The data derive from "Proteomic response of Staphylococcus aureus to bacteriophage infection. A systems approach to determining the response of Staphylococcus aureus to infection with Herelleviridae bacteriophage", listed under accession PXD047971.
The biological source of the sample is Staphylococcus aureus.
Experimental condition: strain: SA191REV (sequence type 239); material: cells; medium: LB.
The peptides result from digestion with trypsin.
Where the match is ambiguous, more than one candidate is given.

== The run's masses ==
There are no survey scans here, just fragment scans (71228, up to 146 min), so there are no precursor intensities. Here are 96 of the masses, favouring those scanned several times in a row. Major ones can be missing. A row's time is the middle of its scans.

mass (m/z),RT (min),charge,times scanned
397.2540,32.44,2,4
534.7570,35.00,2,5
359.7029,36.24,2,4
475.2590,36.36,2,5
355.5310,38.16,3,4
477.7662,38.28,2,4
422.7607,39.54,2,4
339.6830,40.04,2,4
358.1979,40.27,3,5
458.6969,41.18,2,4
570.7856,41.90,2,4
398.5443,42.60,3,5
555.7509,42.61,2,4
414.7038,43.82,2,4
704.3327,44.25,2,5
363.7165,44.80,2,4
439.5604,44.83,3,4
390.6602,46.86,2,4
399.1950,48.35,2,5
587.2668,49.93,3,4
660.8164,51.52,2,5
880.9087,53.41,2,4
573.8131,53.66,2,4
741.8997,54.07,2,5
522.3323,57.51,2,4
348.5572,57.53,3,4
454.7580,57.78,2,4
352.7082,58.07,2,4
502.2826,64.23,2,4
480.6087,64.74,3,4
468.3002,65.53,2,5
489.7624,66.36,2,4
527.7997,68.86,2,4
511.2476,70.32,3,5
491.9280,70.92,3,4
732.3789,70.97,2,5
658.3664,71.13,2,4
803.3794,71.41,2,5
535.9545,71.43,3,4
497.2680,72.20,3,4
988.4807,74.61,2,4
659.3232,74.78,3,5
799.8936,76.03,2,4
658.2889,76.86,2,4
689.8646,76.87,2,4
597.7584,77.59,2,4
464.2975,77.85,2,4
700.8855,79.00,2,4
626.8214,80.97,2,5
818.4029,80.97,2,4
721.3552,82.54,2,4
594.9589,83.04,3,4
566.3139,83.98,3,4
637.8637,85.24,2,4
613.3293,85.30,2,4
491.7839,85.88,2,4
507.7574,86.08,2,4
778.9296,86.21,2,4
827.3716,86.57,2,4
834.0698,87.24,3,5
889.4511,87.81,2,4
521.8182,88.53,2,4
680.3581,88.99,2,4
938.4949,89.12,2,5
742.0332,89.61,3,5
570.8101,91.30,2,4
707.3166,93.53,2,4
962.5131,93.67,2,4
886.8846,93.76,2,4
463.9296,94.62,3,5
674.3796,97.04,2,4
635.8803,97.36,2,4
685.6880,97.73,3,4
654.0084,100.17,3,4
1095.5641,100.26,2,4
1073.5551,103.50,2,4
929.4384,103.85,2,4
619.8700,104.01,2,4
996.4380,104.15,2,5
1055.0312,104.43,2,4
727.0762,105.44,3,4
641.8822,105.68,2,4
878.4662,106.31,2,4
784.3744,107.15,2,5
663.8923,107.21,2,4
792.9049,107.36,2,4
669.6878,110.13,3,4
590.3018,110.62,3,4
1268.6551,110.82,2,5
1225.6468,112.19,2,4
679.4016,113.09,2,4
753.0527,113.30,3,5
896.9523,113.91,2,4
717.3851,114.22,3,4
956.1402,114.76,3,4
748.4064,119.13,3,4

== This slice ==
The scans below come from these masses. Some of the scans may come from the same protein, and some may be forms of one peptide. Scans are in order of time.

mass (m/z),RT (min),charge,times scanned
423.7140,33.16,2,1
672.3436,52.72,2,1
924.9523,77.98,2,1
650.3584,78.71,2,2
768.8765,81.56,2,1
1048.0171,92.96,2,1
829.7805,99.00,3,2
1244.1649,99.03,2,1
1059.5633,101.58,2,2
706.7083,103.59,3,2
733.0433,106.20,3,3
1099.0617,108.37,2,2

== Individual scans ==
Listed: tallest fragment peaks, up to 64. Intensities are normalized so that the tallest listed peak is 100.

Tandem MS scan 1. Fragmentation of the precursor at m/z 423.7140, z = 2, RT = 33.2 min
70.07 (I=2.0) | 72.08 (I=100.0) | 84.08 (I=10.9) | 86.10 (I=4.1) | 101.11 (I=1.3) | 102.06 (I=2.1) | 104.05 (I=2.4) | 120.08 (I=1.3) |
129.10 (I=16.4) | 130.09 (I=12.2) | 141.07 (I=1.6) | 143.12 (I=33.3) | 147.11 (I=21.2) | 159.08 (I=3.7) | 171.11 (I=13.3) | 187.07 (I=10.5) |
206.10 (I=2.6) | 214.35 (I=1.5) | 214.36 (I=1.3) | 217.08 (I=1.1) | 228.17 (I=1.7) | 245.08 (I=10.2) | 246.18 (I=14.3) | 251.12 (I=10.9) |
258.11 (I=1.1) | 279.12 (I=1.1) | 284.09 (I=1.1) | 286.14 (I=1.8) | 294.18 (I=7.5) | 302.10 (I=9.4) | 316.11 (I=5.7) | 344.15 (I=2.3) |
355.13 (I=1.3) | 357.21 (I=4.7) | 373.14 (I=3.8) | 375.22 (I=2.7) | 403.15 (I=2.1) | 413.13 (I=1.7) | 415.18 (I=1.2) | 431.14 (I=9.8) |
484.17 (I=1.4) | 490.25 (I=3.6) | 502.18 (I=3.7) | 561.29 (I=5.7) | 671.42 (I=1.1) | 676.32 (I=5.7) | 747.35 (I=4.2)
Proposed sequence: VADADEVK
Probability: 0.99
Interpreted peaks: {"147.11": "y1", "246.18": "y2", "375.22": "y3", "490.25": "y4", "561.29": "y5", "676.32": "y6", "747.35": "y7", "171.11": "b2", "286.14": "b3", "129.10": "y1-H2O", "130.09": "y1-NH3", "228.17": "y2-H2O", "357.21": "y3-H2O", "143.12": "a2", "159.08": "int AD-CO", "187.07": "int AD", "217.08": "int DE-CO", "245.08": "int DE", "258.11": "int ADA", "302.10": "int DAD", "316.11": "int ADE", "344.15": "int DEV", "373.14": "int ADAD", "415.18": "int ADEV", "431.14": "int DADE", "72.08": "immonium V", "84.08": "immonium K-NH3", "101.11": "immonium K", "102.06": "immonium E"}

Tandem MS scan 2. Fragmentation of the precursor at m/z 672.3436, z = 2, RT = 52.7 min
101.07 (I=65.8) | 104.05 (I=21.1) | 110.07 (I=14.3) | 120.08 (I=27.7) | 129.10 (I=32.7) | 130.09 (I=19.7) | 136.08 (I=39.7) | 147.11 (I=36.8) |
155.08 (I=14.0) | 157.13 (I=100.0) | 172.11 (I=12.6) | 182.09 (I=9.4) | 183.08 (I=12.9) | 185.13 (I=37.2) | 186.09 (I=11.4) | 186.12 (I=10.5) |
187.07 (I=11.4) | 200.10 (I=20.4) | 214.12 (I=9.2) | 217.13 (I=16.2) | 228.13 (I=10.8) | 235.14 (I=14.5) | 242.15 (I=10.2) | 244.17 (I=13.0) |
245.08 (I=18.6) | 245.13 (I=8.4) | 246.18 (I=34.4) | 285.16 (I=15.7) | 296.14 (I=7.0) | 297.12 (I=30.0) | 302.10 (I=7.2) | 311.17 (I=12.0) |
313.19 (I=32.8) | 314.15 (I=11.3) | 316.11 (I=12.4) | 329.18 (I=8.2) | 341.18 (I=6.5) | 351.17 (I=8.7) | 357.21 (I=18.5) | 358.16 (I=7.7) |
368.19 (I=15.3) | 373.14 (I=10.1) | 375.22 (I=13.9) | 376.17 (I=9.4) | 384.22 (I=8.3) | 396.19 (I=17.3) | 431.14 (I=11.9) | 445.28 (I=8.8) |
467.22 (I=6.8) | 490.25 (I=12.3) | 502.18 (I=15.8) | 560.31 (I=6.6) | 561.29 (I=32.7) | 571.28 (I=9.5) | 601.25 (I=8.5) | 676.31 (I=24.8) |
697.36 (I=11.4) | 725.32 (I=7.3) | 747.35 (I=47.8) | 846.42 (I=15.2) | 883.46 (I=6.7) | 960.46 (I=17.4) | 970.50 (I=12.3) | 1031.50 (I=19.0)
Relative to scan 1, the neutral mass is about 497.26 Da heavier. Recurring here: scan 1's y1, y2, y3, y4, y5, y6 and y7.
Proposed sequence: AIQANVADADEVK
Probability: 0.99
Interpreted peaks: {"147.11": "y1", "246.18": "y2", "375.22": "y3", "490.25": "y4", "561.29": "y5", "676.31": "y6", "747.35": "y7", "846.42": "y8", "960.46": "y9", "1031.50": "y10", "185.13": "b2", "313.19": "b3", "384.22": "b4", "129.10": "y1-H2O", "130.09": "y1-NH3", "357.21": "y3-H2O", "571.28": "y11-H2O²⁺", "157.13": "a2", "172.11": "int QA-CO", "186.09": "int AN", "186.12": "int NV-CO", "187.07": "int AD", "200.10": "int QA", "214.12": "int NV", "242.15": "int IQ", "245.08": "int DE", "285.16": "int ANV", "302.10": "int DAD", "314.15": "int QAN", "316.11": "int ADE", "373.14": "int ADAD", "431.14": "int DADE", "101.07": "immonium Q"}

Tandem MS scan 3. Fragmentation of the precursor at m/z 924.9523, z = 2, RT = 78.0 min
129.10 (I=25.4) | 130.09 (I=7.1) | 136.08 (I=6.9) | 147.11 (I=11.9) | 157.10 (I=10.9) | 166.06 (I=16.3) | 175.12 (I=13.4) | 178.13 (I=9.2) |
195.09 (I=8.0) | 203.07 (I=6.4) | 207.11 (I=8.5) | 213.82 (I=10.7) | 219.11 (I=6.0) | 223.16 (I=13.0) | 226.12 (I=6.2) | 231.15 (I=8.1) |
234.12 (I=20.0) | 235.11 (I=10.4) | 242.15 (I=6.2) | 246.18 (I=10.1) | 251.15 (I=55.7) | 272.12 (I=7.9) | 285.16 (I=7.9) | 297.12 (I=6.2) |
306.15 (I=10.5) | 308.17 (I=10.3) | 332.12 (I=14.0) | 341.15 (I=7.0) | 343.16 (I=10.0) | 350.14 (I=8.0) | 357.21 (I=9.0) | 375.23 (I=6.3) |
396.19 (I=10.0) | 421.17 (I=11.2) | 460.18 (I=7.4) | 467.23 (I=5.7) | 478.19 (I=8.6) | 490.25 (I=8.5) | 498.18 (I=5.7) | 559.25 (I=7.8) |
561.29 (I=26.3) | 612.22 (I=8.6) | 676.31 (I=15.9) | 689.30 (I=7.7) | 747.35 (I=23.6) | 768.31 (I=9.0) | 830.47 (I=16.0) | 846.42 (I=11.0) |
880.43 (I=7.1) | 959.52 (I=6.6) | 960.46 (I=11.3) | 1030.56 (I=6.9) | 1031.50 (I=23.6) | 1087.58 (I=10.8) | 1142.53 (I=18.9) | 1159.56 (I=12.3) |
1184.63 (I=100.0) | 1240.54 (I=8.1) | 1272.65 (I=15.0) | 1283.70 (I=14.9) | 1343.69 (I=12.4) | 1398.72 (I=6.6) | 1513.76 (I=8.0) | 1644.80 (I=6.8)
Compared with scan 2, the neutral mass is about 505.22 Da heavier. Shared peaks include that scan's y3, y4, y5, y6, y7, y8, y9 and y10.
Proposed sequence: GVDSFAIQANVADADEVK
Probability: 0.99
Interpreted peaks: {"147.11": "y1", "246.18": "y2", "375.23": "y3", "490.25": "y4", "561.29": "y5", "676.31": "y6", "747.35": "y7", "846.42": "y8", "960.46": "y9", "1031.50": "y10", "1159.56": "y11", "1272.65": "y12", "1343.69": "y13", "157.10": "b2", "272.12": "b3", "130.09": "y1-NH3", "357.21": "y3-H2O", "1142.53": "y11-NH3", "341.15": "b4-H2O", "559.25": "b6-H2O", "129.10": "a2", "285.16": "int ANV", "306.15": "int SFA", "332.12": "int DSF-H2O", "350.14": "int DSF", "421.17": "int DSFA"}
Probable second peptide in the scan: LHGQSSIGVGGHMNDVPGAESINEVLR/3 at m/z 925.13, with y1 175.12, b2 251.15, b3 308.17, y7 830.47, y8 959.52, y9 1030.56, y10 1087.58, y11 1184.63, y12 1283.70, y13 1398.72

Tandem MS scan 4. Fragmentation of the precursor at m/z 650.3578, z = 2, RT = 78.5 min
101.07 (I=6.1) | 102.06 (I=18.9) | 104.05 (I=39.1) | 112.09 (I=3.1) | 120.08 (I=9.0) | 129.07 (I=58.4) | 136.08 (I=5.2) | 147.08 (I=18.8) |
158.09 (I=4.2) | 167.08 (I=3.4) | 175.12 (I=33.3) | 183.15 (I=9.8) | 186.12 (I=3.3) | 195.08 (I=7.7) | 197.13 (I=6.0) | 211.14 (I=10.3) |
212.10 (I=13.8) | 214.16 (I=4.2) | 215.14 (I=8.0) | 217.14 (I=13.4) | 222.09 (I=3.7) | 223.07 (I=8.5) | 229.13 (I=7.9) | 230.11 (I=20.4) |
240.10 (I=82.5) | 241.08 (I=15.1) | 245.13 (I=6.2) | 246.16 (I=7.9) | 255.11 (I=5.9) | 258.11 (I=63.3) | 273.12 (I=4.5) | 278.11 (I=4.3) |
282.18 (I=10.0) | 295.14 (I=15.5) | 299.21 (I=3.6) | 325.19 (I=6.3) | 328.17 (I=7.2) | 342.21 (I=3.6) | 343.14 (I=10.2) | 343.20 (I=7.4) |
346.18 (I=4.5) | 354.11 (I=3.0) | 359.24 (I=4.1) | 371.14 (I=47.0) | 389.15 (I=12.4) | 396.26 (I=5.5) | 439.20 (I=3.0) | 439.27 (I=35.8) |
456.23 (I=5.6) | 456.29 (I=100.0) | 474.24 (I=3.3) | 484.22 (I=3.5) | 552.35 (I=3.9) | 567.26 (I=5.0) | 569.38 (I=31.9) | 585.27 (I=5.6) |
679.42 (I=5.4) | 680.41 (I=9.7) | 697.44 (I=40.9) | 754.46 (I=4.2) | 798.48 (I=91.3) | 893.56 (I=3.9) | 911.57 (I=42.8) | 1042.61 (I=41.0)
Proposed sequence: EQMLTQIPLAR
Probability: 0.99
Interpreted peaks: {"175.12": "y1", "246.16": "y2", "359.24": "y3", "456.29": "y4", "569.38": "y5", "697.44": "y6", "798.48": "y7", "911.57": "y8", "1042.61": "y9", "258.11": "b2", "389.15": "b3", "158.09": "y1-NH3", "229.13": "y2-NH3", "342.21": "y3-NH3", "439.27": "y4-NH3", "552.35": "y5-NH3", "680.41": "y6-NH3", "893.56": "y8-H2O", "240.10": "b2-H2O", "241.08": "b2-NH3", "371.14": "b3-H2O", "484.22": "b4-H2O", "585.27": "b5-H2O", "102.06": "a1", "230.11": "a2", "183.15": "int IP-CO", "197.13": "int LT-H2O", "211.14": "int IP", "215.14": "int LT", "217.14": "int ML-CO", "245.13": "int ML", "282.18": "int PLA", "325.19": "int LTQ-H2O", "328.17": "int MLT-H2O", "343.20": "int LTQ", "346.18": "int MLT", "474.24": "int QMLT", "101.07": "immonium Q", "104.05": "immonium M", "112.09": "immonium R-NH3"}

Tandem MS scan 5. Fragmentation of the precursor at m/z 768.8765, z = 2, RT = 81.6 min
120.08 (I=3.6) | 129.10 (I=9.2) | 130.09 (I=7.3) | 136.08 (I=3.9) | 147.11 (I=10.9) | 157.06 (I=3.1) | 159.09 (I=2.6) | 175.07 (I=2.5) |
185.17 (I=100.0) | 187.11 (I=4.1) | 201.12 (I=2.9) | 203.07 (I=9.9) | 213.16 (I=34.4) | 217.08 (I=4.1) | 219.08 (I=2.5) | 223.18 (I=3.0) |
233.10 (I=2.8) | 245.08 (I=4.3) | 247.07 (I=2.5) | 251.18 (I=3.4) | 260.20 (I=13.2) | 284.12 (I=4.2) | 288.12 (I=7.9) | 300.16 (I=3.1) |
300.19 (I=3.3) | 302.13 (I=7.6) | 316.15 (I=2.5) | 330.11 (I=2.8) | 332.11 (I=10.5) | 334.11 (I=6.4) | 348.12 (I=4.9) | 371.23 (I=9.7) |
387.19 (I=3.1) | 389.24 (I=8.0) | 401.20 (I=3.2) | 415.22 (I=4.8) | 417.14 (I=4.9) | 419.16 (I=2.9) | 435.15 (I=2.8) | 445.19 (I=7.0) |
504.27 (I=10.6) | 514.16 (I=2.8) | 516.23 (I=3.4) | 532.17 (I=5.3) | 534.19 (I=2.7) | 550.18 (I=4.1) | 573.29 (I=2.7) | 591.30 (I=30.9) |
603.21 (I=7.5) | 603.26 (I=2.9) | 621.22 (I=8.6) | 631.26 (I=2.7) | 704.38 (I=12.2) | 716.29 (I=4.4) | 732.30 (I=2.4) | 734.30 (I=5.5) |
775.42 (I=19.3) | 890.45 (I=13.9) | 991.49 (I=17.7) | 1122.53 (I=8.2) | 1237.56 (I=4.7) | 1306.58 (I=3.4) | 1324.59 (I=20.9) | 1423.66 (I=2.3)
Proposed sequence: IVSDMTDALSDELK
Probability: 0.99
Interpreted peaks: {"147.11": "y1", "260.20": "y2", "389.24": "y3", "504.27": "y4", "591.30": "y5", "704.38": "y6", "775.42": "y7", "890.45": "y8", "991.49": "y9", "1122.53": "y10", "1237.56": "y11", "1324.59": "y12", "1423.66": "y13", "213.16": "b2", "300.19": "b3", "415.22": "b4", "129.10": "y1-H2O", "130.09": "y1-NH3", "371.23": "y3-H2O", "573.29": "y5-H2O", "1306.58": "y12-H2O", "185.17": "a2", "175.07": "int SD-CO", "187.11": "int VS", "201.12": "int LS", "203.07": "int SD", "217.08": "int TD", "219.08": "int DM-CO", "233.10": "int MT", "245.08": "int DE", "247.07": "int DM", "284.12": "int VSD-H2O", "288.12": "int TDA", "300.16": "int DAL", "302.13": "int VSD", "316.15": "int LSD", "330.11": "int DMT-H2O", "332.11": "int SDE", "334.11": "int SDM", "348.12": "int DMT", "387.19": "int DALS", "401.20": "int TDAL", "419.16": "int MTDA", "435.15": "int SDMT", "445.19": "int LSDE"}

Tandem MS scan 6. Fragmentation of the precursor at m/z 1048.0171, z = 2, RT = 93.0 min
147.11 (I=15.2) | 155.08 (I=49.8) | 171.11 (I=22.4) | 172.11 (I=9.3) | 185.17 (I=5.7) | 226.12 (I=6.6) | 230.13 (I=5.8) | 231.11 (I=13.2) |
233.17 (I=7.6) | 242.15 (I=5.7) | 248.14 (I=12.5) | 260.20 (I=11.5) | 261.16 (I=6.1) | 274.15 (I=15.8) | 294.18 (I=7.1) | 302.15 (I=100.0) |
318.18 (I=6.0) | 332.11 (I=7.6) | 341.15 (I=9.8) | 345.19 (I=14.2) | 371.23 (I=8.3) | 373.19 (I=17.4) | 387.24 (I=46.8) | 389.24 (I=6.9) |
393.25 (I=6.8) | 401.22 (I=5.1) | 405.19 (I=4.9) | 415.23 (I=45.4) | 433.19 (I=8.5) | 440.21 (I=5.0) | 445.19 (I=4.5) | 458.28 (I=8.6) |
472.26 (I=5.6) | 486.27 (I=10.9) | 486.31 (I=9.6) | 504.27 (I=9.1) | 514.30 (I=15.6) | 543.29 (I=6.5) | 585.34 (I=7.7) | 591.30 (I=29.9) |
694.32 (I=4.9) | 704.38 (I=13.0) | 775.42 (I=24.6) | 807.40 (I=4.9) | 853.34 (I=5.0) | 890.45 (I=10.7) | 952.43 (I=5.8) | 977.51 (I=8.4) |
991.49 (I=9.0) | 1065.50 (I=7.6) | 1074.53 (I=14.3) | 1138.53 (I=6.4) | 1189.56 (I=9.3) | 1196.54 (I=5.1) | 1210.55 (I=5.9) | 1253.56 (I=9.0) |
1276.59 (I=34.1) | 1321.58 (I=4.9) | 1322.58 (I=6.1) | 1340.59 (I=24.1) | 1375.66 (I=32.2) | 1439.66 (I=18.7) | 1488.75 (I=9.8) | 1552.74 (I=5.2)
Against scan 5, the neutral mass is about 558.28 Da heavier. Shared peaks include that scan's y2, y3, y4, y5, y6, y7, y8 and y9.
Proposed sequence: AVAPGFIVSDM[Oxidation]TDALSDELK
Probability: 0.99
Interpreted peaks: {"147.11": "y1", "260.20": "y2", "389.24": "y3", "504.27": "y4", "591.30": "y5", "704.38": "y6", "775.42": "y7", "890.45": "y8", "991.49": "y9", "1138.53": "y10", "1253.56": "y11", "1340.59": "y12", "1439.66": "y13", "1552.74": "y14", "171.11": "b2", "242.15": "b3", "543.29": "b6", "371.23": "y3-H2O", "1074.53": "y10-CH4SO", "1189.56": "y11-CH4SO", "1276.59": "y12-CH4SO", "1322.58": "y12-H2O", "1375.66": "y13-CH4SO", "1488.75": "y14-CH4SO", "226.12": "int APG", "302.15": "int PGF", "318.18": "int GFI", "332.11": "int SDE", "373.19": "int APGF", "415.23": "int PGFI", "445.19": "int LSDE", "514.30": "int PGFIV"}

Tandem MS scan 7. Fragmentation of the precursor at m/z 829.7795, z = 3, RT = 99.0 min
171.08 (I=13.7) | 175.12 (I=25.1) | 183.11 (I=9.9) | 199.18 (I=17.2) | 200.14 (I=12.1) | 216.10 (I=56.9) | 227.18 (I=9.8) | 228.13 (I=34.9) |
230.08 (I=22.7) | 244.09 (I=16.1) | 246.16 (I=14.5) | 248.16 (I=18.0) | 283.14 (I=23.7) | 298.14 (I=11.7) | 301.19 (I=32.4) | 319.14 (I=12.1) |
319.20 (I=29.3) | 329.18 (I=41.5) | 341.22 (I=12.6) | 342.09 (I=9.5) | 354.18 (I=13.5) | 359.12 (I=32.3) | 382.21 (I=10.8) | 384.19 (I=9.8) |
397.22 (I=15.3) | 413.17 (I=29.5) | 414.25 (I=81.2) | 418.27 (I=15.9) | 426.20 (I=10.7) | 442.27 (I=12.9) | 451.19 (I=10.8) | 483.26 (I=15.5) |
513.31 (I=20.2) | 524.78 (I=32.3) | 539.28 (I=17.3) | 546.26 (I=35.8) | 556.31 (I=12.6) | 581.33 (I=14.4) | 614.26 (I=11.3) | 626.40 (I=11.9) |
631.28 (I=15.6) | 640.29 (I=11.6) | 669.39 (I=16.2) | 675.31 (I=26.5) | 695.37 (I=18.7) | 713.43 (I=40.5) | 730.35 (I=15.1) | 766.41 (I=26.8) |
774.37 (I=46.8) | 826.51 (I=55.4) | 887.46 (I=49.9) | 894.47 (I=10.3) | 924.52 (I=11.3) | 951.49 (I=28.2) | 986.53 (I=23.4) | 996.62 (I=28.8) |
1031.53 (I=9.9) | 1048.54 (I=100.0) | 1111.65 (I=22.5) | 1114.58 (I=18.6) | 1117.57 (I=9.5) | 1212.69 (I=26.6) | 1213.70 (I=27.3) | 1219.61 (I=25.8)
Proposed sequence: SGAIINLSSVVGAVGNPGQANYVATK
Probability: 0.99
Interpreted peaks: {"248.16": "y2", "319.20": "y3", "418.27": "y4", "581.33": "y5", "695.37": "y6", "766.41": "y7", "894.47": "y8", "951.49": "y9", "1048.54": "y10", "524.78": "y10²⁺", "1219.61": "y12", "216.10": "b3", "329.18": "b4", "442.27": "b5", "556.31": "b6", "669.39": "b7", "301.19": "y3-H2O", "539.28": "b6-NH3", "924.52": "b10-H2O", "228.13": "int VGA", "283.14": "int PGQ", "341.22": "int IIN", "354.18": "int PGQA", "631.28": "int PGQANY"}

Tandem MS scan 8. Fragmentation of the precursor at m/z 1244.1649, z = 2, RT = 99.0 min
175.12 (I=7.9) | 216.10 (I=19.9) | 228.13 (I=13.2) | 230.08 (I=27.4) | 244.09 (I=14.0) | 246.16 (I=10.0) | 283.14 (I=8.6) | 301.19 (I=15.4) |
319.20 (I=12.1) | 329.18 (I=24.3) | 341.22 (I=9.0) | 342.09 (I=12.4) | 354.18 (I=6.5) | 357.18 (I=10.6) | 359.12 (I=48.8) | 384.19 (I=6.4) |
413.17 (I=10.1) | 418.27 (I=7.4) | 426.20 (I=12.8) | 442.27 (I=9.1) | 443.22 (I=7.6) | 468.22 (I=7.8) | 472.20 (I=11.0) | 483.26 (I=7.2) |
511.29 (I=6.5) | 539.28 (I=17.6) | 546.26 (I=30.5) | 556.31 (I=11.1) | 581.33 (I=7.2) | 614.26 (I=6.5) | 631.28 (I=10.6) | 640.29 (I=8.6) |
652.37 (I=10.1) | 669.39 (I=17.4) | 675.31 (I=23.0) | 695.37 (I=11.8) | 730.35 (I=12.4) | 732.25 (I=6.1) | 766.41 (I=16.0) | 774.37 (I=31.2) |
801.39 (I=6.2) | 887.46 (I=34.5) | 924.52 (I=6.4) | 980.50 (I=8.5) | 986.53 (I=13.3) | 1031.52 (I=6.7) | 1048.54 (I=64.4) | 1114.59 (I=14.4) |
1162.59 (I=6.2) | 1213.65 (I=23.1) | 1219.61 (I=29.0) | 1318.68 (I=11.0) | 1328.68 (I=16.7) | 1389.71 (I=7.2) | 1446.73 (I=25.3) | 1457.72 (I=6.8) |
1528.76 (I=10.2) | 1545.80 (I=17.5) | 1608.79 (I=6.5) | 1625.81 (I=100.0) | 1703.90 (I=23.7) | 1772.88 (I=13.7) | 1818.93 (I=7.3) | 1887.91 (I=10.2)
Same neutral mass as scan 7, in a different charge state and at about the same time. The peaks in common include scan 7's b7, y3, y4, y5, y6, y7, y10 and y12.
Proposed sequence: SGAIINLSSVVGAVGNPGQANYVATK
Probability: 0.99
Interpreted peaks: {"319.20": "y3", "418.27": "y4", "581.33": "y5", "695.37": "y6", "766.41": "y7", "1048.54": "y10", "1162.59": "y11", "1219.61": "y12", "1318.68": "y13", "1389.71": "y14", "1446.73": "y15", "1545.80": "y16", "1818.93": "y19", "216.10": "b3", "329.18": "b4", "442.27": "b5", "556.31": "b6", "669.39": "b7", "301.19": "y3-H2O", "1031.52": "y10-NH3", "1528.76": "y16-NH3", "539.28": "b6-NH3", "652.37": "b7-NH3", "924.52": "b10-H2O", "1703.90": "b19-H2O", "228.13": "int VGA", "283.14": "int PGQ", "341.22": "int IIN", "354.18": "int PGQA", "468.22": "int PGQAN", "631.28": "int PGQANY"}

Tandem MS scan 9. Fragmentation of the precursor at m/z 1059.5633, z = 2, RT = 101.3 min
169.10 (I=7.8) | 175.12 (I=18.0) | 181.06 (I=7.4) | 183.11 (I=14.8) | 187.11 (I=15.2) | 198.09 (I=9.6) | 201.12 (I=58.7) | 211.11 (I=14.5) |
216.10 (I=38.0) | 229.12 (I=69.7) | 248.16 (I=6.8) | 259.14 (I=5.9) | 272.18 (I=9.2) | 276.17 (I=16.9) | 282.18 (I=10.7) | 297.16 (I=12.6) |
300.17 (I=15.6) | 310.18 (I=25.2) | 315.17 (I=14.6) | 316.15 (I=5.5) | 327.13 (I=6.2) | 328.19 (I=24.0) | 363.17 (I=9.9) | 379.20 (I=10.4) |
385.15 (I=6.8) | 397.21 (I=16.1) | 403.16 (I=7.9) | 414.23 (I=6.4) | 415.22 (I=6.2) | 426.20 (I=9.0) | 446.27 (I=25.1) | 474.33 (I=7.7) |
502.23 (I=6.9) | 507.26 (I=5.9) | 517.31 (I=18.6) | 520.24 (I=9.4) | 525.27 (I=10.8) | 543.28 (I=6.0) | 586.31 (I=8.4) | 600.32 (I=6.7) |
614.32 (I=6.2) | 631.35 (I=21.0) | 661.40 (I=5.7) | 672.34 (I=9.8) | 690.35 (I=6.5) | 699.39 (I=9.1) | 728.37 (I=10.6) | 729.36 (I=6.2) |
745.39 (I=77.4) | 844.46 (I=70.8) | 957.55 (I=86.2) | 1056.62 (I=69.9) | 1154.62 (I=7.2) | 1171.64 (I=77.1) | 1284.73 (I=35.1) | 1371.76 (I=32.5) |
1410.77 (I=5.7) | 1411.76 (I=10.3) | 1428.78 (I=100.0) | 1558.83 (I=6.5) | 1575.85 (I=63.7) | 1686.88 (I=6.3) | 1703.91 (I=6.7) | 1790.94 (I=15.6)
Proposed sequence: EVVSQFGSLDVLVNNAGITR
Probability: 0.99
Interpreted peaks: {"175.12": "y1", "276.17": "y2", "446.27": "y4", "517.31": "y5", "631.35": "y6", "745.39": "y7", "844.46": "y8", "957.55": "y9", "1056.62": "y10", "1171.64": "y11", "1284.73": "y12", "1371.76": "y13", "1428.78": "y14", "1575.85": "y15", "1703.91": "y16", "1790.94": "y17", "229.12": "b2", "328.19": "b3", "415.22": "b4", "543.28": "b5", "690.35": "b6", "259.14": "y2-NH3", "614.32": "y6-NH3", "728.37": "y7-NH3", "1154.62": "y11-NH3", "1410.77": "y14-H2O", "1411.76": "y14-NH3", "1558.83": "y15-NH3", "1686.88": "y16-NH3", "211.11": "b2-H2O", "310.18": "b3-H2O", "397.21": "b4-H2O", "525.27": "b5-H2O", "672.34": "b6-H2O", "729.36": "b7-H2O", "201.12": "a2", "169.10": "int VS-H2O", "187.11": "int VS", "198.09": "int SQ-H2O", "216.10": "int SQ", "297.16": "int VSQ-H2O", "315.17": "int VSQ", "316.15": "int SLD", "363.17": "int SQF", "414.23": "int VVSQ"}

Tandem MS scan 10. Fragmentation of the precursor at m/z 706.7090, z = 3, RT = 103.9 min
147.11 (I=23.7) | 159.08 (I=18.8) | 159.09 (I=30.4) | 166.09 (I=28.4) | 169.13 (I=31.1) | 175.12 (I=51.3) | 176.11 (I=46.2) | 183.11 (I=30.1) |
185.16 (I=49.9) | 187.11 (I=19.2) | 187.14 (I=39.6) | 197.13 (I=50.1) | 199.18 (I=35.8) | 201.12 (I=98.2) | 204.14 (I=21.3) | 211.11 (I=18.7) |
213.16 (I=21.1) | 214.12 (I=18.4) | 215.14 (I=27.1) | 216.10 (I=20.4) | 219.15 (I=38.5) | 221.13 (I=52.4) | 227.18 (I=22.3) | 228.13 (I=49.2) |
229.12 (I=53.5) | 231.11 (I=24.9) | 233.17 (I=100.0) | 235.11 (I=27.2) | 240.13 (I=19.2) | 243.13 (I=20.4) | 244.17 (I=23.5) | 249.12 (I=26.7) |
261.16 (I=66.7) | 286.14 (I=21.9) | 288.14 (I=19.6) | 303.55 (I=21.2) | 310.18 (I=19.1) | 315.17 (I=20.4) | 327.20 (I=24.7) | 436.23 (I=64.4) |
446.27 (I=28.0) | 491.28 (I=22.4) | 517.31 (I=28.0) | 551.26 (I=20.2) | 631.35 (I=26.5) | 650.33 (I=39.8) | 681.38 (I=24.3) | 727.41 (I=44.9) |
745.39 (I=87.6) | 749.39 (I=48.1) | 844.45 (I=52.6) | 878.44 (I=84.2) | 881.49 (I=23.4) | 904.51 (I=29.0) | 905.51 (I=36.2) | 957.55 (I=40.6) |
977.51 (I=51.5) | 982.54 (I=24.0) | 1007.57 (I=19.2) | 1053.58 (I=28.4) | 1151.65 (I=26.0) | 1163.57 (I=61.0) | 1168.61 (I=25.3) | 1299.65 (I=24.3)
The same neutral mass as scan 9, in a different charge state, but 3 min later. Shared peaks include scan 9's b2, y1, y4, y5, y6, y7 and y9.
Proposed sequence: EVVSQFGSLDVLVNNAGITR
Probability: 0.90
Interpreted peaks: {"175.12": "y1", "446.27": "y4", "517.31": "y5", "631.35": "y6", "745.39": "y7", "957.55": "y9", "229.12": "b2", "211.11": "b2-H2O", "310.18": "b3-H2O", "201.12": "a2", "315.17": "int VSQ", "327.20": "int LVN"}

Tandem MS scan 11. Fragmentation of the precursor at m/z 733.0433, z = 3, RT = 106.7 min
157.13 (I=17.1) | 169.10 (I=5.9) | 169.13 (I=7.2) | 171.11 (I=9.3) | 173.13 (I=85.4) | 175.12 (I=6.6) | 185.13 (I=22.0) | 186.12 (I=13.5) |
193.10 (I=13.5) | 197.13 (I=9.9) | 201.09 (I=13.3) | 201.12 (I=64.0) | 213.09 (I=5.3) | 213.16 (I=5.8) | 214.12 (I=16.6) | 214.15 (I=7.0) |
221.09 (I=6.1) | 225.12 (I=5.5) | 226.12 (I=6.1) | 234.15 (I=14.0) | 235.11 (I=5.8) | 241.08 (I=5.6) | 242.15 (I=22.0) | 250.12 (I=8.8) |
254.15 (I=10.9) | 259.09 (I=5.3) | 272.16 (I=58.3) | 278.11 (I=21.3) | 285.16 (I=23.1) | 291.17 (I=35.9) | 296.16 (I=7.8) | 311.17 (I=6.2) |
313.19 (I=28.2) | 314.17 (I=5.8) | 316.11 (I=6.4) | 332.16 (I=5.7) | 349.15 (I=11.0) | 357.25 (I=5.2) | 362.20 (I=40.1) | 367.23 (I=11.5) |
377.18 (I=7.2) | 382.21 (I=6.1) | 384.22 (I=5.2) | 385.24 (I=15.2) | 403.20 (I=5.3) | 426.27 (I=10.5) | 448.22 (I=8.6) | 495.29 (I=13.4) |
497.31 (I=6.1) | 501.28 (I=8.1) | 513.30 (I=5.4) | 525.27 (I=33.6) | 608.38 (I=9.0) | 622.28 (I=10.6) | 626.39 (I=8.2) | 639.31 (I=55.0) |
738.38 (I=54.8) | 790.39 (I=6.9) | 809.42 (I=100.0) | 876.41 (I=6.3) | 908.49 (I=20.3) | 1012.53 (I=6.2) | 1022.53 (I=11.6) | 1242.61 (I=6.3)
Proposed sequence: SIALQLAEEGYNVAVNYAGSK
Probability: 0.99
Interpreted peaks: {"234.15": "y2", "291.17": "y3", "362.20": "y4", "525.27": "y5", "639.31": "y6", "738.38": "y7", "809.42": "y8", "908.49": "y9", "1022.53": "y10", "1242.61": "y12", "201.12": "b2", "272.16": "b3", "385.24": "b4", "513.30": "b5", "626.39": "b6", "1012.53": "b10", "622.28": "y6-NH3", "254.15": "b3-H2O", "367.23": "b4-H2O", "495.29": "b5-H2O", "608.38": "b6-H2O", "173.13": "a2", "357.25": "a4", "157.13": "int IA-CO", "171.11": "int VA", "185.13": "int IA", "186.12": "int NV-CO", "193.10": "int GY-CO", "201.09": "int AE", "214.12": "int NV", "214.15": "int LQ-CO", "221.09": "int GY", "235.11": "int YA", "241.08": "int EE-H2O", "242.15": "int LQ", "250.12": "int YN-CO", "259.09": "int EE", "278.11": "int YN", "285.16": "int NVA", "296.16": "int LAE-H2O", "313.19": "int ALQ", "314.17": "int LAE", "316.11": "int EEG", "349.15": "int NYA", "377.18": "int YNV", "384.22": "int NVAV", "426.27": "int IALQ", "448.22": "int YNVA"}

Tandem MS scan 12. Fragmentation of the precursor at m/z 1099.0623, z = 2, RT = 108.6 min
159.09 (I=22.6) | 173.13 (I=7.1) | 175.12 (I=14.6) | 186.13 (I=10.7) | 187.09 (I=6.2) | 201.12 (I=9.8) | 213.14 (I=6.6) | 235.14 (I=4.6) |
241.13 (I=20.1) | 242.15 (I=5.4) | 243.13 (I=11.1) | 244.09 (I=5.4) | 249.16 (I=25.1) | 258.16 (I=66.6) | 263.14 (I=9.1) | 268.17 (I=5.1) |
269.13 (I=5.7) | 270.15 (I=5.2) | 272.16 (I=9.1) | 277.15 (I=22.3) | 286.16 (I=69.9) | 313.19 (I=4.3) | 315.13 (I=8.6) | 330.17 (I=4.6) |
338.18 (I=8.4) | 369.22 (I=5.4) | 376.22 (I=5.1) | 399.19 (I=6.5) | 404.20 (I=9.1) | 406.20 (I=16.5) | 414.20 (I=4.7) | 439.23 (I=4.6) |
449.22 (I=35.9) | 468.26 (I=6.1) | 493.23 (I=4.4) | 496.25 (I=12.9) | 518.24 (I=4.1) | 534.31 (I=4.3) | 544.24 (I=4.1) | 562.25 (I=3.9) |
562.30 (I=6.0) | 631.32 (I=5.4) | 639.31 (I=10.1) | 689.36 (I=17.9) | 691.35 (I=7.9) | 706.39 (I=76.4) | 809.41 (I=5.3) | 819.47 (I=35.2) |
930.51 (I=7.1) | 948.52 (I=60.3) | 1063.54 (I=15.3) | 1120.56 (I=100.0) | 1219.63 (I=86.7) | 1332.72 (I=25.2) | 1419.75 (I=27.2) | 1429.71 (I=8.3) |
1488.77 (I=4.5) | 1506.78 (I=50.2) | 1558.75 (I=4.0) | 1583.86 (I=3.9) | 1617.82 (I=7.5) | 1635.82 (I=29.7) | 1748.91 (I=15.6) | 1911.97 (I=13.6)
Same neutral mass as scan 11, at another charge, but 2 min later. Recurring here: that scan's b2, b3, y6 and y8.
Proposed sequence: SIALQLAEEGYNVAVNYAGSK
Probability: 0.60
Interpreted peaks: {"639.31": "y6", "809.41": "y8", "201.12": "b2", "272.16": "b3", "173.13": "a2"}

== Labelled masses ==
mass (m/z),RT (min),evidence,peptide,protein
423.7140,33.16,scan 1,VADADEVK,fabG
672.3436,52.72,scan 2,AIQANVADADEVK,fabG
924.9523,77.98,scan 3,GVDSFAIQANVADADEVK,fabG
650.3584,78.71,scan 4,EQMLTQIPLAR,fabG
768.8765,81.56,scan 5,IVSDMTDALSDELK,fabG
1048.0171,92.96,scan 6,AVAPGFIVSDM[Oxidation]TDALSDELK,fabG
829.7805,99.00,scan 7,SGAIINLSSVVGAVGNPGQANYVATK,fabG
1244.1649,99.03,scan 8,SGAIINLSSVVGAVGNPGQANYVATK,fabG
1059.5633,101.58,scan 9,EVVSQFGSLDVLVNNAGITR,fabG
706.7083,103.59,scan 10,EVVSQFGSLDVLVNNAGITR,fabG
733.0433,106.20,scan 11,SIALQLAEEGYNVAVNYAGSK,fabG
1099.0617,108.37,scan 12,SIALQLAEEGYNVAVNYAGSK (uncertain),"fabG, if the peptide is right"

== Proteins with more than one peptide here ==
- Scans 1, 2, 3, 4, 5, 6, 7, 8, 9, 10 and 11: 9 peptides of 3-oxoacyl-[acyl-carrier-protein] reductase FabG (fabG, P0A0H9). These scans cover residues 19-39, 53-70, 75-94, 133-158 and 181-211 of its 246 residues. Scan 12 may belong here too.